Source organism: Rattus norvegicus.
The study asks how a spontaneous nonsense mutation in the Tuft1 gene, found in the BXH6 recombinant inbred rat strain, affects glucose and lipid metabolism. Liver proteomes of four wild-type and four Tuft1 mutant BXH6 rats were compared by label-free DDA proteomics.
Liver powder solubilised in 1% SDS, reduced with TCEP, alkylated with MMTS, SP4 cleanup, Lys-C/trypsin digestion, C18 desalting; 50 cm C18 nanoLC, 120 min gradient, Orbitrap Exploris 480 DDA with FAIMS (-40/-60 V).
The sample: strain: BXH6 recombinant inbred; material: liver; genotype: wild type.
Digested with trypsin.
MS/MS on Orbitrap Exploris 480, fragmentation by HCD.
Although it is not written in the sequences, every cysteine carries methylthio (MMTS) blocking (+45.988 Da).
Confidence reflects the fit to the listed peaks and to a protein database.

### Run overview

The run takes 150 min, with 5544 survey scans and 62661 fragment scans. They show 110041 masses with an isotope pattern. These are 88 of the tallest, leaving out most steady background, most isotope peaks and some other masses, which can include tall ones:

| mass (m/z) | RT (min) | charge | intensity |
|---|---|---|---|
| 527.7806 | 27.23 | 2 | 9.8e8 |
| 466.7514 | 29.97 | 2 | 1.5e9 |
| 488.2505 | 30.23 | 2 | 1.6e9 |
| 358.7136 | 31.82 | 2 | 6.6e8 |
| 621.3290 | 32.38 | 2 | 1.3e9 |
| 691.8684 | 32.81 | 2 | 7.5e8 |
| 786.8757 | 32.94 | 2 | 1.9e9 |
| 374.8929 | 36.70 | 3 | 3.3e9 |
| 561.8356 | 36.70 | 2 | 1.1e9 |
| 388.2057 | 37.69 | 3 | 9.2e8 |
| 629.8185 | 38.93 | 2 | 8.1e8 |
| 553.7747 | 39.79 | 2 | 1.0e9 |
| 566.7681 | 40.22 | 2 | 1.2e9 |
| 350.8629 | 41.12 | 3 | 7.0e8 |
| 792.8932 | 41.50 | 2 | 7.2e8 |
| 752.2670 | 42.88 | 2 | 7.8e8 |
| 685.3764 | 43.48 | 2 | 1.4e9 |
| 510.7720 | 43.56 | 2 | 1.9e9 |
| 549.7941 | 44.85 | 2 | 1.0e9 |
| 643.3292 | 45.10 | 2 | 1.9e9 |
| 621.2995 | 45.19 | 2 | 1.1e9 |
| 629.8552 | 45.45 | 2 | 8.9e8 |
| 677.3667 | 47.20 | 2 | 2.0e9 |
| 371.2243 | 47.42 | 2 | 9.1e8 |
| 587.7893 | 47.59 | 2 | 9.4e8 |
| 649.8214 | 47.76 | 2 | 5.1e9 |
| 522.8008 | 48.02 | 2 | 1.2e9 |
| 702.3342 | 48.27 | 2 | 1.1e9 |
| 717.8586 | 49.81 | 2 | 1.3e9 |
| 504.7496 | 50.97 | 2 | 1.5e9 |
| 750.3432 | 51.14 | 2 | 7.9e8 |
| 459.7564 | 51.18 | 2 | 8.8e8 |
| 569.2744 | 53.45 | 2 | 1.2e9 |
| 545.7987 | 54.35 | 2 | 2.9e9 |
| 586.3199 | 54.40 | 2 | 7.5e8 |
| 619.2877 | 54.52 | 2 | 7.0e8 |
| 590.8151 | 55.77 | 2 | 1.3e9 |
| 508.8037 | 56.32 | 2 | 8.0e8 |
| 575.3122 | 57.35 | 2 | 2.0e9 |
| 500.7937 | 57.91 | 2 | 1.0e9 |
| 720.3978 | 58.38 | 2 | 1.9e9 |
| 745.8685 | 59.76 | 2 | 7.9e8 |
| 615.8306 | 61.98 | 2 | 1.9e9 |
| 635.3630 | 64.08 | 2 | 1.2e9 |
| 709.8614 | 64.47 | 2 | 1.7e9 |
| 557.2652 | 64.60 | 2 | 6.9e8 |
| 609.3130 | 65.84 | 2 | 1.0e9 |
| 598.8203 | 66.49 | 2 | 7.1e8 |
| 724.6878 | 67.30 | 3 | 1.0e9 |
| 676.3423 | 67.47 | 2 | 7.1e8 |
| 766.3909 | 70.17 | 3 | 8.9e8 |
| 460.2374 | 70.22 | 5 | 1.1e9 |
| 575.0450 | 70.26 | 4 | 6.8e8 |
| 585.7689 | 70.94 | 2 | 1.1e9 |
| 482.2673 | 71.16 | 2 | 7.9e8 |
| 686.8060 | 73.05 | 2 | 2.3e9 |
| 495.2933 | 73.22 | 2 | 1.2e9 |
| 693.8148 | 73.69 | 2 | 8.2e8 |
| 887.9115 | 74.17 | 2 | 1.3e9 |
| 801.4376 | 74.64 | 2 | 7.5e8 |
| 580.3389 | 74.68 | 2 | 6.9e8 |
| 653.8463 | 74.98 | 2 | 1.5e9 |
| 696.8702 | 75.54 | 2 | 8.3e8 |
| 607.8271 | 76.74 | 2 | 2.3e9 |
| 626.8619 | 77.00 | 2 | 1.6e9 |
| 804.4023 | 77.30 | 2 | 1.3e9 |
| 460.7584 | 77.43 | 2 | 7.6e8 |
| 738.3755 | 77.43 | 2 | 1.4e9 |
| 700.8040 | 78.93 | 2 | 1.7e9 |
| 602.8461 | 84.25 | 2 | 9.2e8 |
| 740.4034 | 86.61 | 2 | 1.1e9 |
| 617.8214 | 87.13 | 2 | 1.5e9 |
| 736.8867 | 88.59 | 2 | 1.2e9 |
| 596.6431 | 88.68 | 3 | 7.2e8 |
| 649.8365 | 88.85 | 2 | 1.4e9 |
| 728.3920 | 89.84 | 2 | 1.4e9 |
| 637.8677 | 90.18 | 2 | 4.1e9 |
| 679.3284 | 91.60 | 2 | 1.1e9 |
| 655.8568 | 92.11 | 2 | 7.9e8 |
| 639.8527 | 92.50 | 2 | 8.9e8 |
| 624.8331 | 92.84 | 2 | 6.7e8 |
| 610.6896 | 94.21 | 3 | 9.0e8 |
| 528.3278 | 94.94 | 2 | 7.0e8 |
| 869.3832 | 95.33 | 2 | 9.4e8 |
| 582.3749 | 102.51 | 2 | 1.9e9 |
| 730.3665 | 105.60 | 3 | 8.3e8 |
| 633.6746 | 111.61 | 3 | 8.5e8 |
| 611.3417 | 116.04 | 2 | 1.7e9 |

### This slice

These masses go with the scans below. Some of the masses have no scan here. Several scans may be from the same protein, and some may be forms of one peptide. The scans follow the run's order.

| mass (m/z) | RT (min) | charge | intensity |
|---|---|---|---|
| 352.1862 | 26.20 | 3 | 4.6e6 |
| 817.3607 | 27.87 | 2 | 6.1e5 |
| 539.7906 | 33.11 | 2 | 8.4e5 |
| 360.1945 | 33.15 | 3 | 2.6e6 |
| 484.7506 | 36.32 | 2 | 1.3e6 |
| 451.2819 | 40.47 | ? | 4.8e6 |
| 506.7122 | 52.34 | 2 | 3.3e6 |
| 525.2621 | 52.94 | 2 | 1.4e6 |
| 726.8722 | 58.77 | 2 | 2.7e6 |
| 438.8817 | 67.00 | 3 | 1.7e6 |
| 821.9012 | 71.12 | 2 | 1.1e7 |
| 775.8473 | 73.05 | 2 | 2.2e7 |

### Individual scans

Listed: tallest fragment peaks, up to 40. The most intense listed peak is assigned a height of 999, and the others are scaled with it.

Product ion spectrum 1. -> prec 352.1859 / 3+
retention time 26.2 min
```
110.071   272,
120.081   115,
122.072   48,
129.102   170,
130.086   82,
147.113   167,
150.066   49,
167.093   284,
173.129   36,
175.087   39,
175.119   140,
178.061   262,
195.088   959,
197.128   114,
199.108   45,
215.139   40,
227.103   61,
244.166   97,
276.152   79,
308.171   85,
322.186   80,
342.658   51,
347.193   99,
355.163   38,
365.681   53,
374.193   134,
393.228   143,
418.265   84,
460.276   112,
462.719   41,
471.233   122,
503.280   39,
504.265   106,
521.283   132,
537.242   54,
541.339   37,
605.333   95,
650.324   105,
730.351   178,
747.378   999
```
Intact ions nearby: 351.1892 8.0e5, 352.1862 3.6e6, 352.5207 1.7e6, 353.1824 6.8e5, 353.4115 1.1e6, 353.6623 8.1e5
Annotated peaks: 110.071: Imm-H | 120.081: Imm-F | 167.093: int GH-28 | 175.119: y1 | 195.088: int GH | 199.108: int PE-28 | 227.103: int PE | 308.171: b3 | 322.186: y2 | 355.163: int PEQ | 365.681: y6-17^2 | 374.193: y6^2 | 393.228: y3 | 462.719: y8-17^2 | 471.233: y8^2 | 521.283: y4 | 650.324: y5 | 730.351: y6-17 | 747.378: y6
Suggested sequence: IGHPEQAFR
Match confidence: almost certain, 99%
Source protein: Mitochondrial intermediate peptidase (Mipep, Q01992)

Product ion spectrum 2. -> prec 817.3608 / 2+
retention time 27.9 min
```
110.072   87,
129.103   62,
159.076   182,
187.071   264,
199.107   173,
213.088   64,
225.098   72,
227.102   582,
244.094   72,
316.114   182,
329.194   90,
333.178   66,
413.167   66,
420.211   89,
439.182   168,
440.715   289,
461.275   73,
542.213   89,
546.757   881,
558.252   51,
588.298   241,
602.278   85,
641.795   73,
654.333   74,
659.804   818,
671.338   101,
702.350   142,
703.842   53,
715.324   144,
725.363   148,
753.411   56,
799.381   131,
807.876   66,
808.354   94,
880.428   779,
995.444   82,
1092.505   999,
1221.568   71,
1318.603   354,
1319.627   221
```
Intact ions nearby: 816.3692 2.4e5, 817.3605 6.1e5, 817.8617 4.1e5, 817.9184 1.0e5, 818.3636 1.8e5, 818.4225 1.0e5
Annotated peaks: 110.072: Imm-H | 159.076: a2 | 187.071: b2 | 199.107: int EP-28 | 213.088: int PD | 227.102: int EP | 316.114: b3 | 329.194: y3 | 413.167: b4 | 439.182: int PEPD | 440.715: y8^2 | 542.213: b5 | 546.757: y10^2 | 602.278: y11-18^2 | 654.333: y6 | 659.804: y12^2 | 715.324: y13-18^2 | 808.354: precursor-18^2 | 880.428: y8 | 1092.505: y10 | 1318.603: y12
Suggested sequence: DAEPEPDPESTHGPR
Match confidence: almost certain, 99%
Source protein: CKLF-like MARVEL transmembrane domain containing 3 (Cmtm3, A0A8I5ZUD6)

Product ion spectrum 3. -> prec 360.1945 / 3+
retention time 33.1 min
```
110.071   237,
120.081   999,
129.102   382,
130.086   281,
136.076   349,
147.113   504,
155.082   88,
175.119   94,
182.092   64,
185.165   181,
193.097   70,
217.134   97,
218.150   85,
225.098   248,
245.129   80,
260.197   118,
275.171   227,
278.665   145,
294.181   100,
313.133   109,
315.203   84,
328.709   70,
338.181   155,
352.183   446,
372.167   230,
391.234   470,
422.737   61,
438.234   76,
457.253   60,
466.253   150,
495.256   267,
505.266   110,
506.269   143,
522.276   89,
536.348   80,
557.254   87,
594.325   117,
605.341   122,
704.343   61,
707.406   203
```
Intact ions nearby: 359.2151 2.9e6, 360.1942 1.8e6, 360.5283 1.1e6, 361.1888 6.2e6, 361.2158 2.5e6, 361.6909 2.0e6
Annotated peaks: 110.071: Imm-H | 120.081: Imm-F | 129.102: y1-18 | 130.086: y1-17 | 136.076: Imm-Y | 147.113: y1 | 218.150: y2 | 225.098: int SH | 275.171: y3 | 338.181: int SHL | 372.167: b3 | 422.737: y8^2 | 438.234: y4 | 457.253: y9-18^2 | 466.253: y9^2 | 495.256: y5 | 594.325: y6 | 707.406: y7
Suggested sequence: FSHLVGYGAK
Match confidence: almost certain, 99%
Source protein: Mitochondrial intermediate peptidase (Mipep, Q01992)

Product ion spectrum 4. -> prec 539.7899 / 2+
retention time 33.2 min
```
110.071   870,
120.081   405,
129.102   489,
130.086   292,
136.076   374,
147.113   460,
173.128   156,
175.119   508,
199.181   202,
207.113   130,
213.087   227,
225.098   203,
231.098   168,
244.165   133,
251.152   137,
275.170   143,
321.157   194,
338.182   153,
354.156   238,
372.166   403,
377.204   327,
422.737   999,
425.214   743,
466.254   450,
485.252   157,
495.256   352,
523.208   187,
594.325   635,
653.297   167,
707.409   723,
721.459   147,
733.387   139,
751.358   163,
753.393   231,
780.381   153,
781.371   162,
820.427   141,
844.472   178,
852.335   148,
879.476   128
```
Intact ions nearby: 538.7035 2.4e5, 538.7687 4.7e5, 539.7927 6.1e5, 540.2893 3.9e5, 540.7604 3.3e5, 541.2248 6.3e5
Same neutral mass as scan 3, in a different charge state and at about the same time. The peaks in common include that scan's b3, y1, y3, y5, y6, y7, y8^2 and y9^2.
Annotated peaks: 110.071: Imm-H | 120.081: Imm-F | 129.102: y1-18 | 130.086: y1-17 | 136.076: Imm-Y | 147.113: y1 | 207.113: a2 | 225.098: int SH | 251.152: int HL | 275.170: y3 | 338.182: int SHL | 354.156: b3-18 | 372.166: b3 | 422.737: y8^2 | 466.254: y9^2 | 485.252: b4 | 495.256: y5 | 594.325: y6 | 707.409: y7 | 844.472: y8
Suggested sequence: FSHLVGYGAK
Match confidence: almost certain, 99%
Source protein: Mitochondrial intermediate peptidase (Mipep, Q01992)

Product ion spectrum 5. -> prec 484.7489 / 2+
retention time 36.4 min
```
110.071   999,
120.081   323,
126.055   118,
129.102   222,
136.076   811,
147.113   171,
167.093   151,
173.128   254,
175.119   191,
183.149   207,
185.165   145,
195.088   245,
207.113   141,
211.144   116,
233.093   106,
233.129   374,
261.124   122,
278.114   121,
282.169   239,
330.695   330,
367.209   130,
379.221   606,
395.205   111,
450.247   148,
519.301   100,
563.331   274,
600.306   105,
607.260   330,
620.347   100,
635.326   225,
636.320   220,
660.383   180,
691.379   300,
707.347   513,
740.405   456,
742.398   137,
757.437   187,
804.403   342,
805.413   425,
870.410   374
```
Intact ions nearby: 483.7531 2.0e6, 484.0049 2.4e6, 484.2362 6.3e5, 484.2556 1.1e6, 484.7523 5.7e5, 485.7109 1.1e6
Annotated peaks: 129.102: y1-18 | 136.076: Imm-Y | 147.113: y1 | 261.124: y2-17 | 278.114: b2 | 519.301: y4 | 620.347: y5 | 691.379: y6 | 805.413: y7
Suggested sequence: YNATLQMK
Match confidence: almost certain, 99%
Source protein: Ras homolog family member D (Rhod, A0A8I6GKV0)

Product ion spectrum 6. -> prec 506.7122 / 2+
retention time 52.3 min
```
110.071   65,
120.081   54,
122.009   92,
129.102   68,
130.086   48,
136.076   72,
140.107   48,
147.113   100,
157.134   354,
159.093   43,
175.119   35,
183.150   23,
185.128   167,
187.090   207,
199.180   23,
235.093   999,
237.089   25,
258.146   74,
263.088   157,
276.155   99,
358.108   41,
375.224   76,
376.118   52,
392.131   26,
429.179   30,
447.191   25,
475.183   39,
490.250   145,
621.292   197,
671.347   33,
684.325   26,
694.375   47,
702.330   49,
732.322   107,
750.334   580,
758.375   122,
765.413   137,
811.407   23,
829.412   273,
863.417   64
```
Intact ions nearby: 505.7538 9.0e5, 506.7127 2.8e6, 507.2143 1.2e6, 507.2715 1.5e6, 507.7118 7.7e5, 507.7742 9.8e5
Annotated peaks: 122.009: a1 | 129.102: y1-18 | 130.086: y1-17 | 147.113: y1 | 235.093: a2 | 258.146: y2-18 | 263.088: b2 | 276.155: y2 | 358.108: int EMD-18 | 375.224: y3 | 376.118: int EMD | 392.131: b3 | 475.183: int EMDV | 490.250: y4 | 621.292: y5 | 732.322: y6-18 | 750.334: y6 | 863.417: y7
Suggested sequence: CLEMDVEK
Match confidence: almost certain, 99%
Source protein: Serine/threonine-protein kinase PAK 2 (Pak2, Q64303) (or a close relative)

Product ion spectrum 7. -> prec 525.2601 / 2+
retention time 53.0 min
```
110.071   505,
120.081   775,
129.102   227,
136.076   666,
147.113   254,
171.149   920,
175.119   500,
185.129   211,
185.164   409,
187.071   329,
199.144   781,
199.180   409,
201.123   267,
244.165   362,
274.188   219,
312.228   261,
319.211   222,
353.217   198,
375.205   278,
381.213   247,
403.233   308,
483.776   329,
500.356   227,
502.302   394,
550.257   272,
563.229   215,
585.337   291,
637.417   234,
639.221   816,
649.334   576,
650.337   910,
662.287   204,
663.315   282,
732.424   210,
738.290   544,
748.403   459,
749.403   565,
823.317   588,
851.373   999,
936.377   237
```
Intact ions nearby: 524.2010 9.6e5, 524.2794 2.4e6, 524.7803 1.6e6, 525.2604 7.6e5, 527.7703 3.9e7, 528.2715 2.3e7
Annotated peaks: 129.102: y1-18 | 147.113: y1 | 171.149: a2 | 199.144: b2 | 312.228: b3 | 639.221: y7 | 738.290: y8 | 851.373: y9
Suggested sequence: VVLVGDGGCGK
Match confidence: highly likely, 90%
Source protein: Ras homolog family member D (Rhod, A0A8I6GKV0)

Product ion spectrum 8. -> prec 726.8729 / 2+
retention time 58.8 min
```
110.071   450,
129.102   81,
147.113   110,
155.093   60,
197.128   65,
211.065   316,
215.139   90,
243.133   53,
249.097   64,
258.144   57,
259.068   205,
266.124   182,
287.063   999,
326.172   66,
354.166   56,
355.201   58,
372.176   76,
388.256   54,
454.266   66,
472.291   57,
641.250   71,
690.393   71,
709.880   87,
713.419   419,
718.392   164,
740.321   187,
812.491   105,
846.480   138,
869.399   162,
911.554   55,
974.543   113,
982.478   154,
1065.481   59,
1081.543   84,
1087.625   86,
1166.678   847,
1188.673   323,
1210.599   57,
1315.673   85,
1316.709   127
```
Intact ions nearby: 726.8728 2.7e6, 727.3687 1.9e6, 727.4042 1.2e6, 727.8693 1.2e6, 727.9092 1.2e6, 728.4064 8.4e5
Annotated peaks: 110.071: Imm-H | 129.102: y1-18 | 147.113: y1 | 197.128: int VP | 215.139: int EL-28 | 243.133: int EL | 258.144: y2-17 | 259.068: a2 | 287.063: b2 | 326.172: int PVE | 388.256: y3 | 454.266: int PSAVV | 641.250: b6 | 713.419: y6 | 740.321: b7 | 812.491: y7 | 911.554: y8 | 1065.481: b10 | 1166.678: y11 | 1315.673: y12
Suggested sequence: HCPSAVVPVELQK
Match confidence: almost certain, 99%
Source protein: Family with sequence similarity 120 member A (Fam120a, D4AB03)
Another precursor seems to contribute: HQTLQGVAFPISR (2+, m/z 727.40): 266.124: b2 | 472.291: y4 | 690.393: y6 | 846.480: y8 | 974.543: y9 | 1087.625: y10 | 1188.673: y11

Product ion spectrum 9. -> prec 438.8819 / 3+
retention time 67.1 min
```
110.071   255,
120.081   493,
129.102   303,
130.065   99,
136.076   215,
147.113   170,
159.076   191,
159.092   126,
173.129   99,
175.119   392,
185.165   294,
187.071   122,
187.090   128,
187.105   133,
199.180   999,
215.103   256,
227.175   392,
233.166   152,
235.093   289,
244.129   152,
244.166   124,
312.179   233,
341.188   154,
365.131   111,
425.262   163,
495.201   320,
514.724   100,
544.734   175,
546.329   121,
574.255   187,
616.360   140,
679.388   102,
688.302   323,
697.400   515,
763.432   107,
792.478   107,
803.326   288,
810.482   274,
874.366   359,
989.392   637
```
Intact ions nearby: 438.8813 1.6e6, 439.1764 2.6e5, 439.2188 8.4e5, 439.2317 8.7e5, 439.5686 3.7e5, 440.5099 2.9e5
Annotated peaks: 110.071: Imm-H | 159.076: int DA-28 | 175.119: y1 | 187.071: int DA | 199.180: a2 | 215.103: int VD | 227.175: b2 | 312.179: y2 | 425.262: y3 | 495.201: y8^2 | 544.734: y9^2 | 574.255: y4 | 688.302: y5 | 803.326: y6 | 874.366: y7 | 989.392: y8
Suggested sequence: LLVDADNCLHR
Match confidence: almost certain, 99%
Source protein: Family with sequence similarity 120 member A (Fam120a, D4AB03)

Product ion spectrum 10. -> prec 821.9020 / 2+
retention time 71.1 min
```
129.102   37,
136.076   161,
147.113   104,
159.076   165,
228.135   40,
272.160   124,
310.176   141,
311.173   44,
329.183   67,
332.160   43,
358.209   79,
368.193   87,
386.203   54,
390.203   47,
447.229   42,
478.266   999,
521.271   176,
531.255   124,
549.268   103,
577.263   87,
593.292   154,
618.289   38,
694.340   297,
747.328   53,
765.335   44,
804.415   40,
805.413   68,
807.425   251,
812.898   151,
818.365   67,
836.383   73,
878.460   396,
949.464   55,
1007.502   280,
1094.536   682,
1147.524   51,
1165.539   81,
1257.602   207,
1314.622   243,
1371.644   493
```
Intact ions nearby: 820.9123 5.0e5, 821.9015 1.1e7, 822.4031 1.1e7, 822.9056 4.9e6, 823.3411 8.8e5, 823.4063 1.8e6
Annotated peaks: 129.102: y1-18 | 136.076: Imm-Y | 147.113: y1 | 310.176: y2 | 618.289: b6-18 | 812.898: precursor-18^2 | 1007.502: y8
Suggested sequence: YNGTVTWTQPANYK
Match confidence: about even, 40%
Source protein: Neuronal acetylcholine receptor subunit alpha-5 (Chrna5, P20420), if the peptide is right

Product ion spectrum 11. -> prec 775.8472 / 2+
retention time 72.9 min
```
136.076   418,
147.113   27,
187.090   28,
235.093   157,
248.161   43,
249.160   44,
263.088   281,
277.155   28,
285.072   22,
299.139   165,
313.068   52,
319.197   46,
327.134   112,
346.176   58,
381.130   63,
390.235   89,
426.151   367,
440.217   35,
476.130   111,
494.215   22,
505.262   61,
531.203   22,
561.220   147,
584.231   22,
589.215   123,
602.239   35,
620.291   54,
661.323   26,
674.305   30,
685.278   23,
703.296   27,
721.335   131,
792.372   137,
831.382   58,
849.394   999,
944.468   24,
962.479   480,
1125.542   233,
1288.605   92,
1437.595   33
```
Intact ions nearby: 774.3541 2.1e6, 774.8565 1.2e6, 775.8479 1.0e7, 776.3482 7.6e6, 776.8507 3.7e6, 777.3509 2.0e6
Annotated peaks: 136.076: Imm-Y | 147.113: y1 | 235.093: a2 | 248.161: y2 | 249.160: int YI-28 | 263.088: b2 | 277.155: int YI | 285.072: int CY-28 | 299.139: int YY-28 | 313.068: int CY | 319.197: y3 | 327.134: int YY | 390.235: y4 | 426.151: b3 | 440.217: int YYI | 476.130: int CYY | 505.262: y5 | 561.220: a4 | 589.215: b4 | 620.291: y6 | 721.335: y7 | 792.372: y8 | 831.382: y9-18 | 849.394: y9 | 944.468: y10-18 | 962.479: y10 | 1125.542: y11 | 1288.605: y12 | 1437.595: y13
Suggested sequence: LCYYIGATDDAATK
Match confidence: almost certain, 99%
Source protein: Mesencephalic astrocyte-derived neurotrophic factor (Manf, P0C5H9)

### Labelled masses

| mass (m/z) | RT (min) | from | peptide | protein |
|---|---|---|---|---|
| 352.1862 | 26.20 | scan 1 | IGHPEQAFR | Mipep |
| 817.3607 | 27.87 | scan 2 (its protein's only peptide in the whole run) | DAEPEPDPESTHGPR | Cmtm3 (rests on one peptide) |
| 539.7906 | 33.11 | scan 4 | FSHLVGYGAK | Mipep |
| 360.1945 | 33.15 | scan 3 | FSHLVGYGAK | Mipep |
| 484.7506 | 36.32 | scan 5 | YNATLQMK | Rhod |
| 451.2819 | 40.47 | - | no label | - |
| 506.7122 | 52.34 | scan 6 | CLEMDVEK | Pak2 (or a close relative) |
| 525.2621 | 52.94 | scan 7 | VVLVGDGGCGK | Rhod |
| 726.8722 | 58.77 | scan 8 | HCPSAVVPVELQK | Fam120a |
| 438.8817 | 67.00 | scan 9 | LLVDADNCLHR | Fam120a |
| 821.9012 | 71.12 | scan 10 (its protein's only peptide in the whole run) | YNGTVTWTQPANYK (only a guess) | Chrna5, if the peptide is right (rests on one peptide) |
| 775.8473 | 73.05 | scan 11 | LCYYIGATDDAATK | Manf |

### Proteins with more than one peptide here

- Scans 1, 3 and 4: 2 peptides of Mitochondrial intermediate peptidase (Mipep, Q01992). These scans cover residues 125-133 and 619-628 of its 710 residues.
- Scans 5 and 7: 2 peptides of Ras homolog family member D (Rhod, A0A8I6GKV0). These scans cover residues 20-30 and 54-61 of its 251 residues.
- Scans 8 and 9: 2 peptides of Family with sequence similarity 120 member A (Fam120a, D4AB03). These scans cover residues 13-25 and 46-56 of its 1116 residues.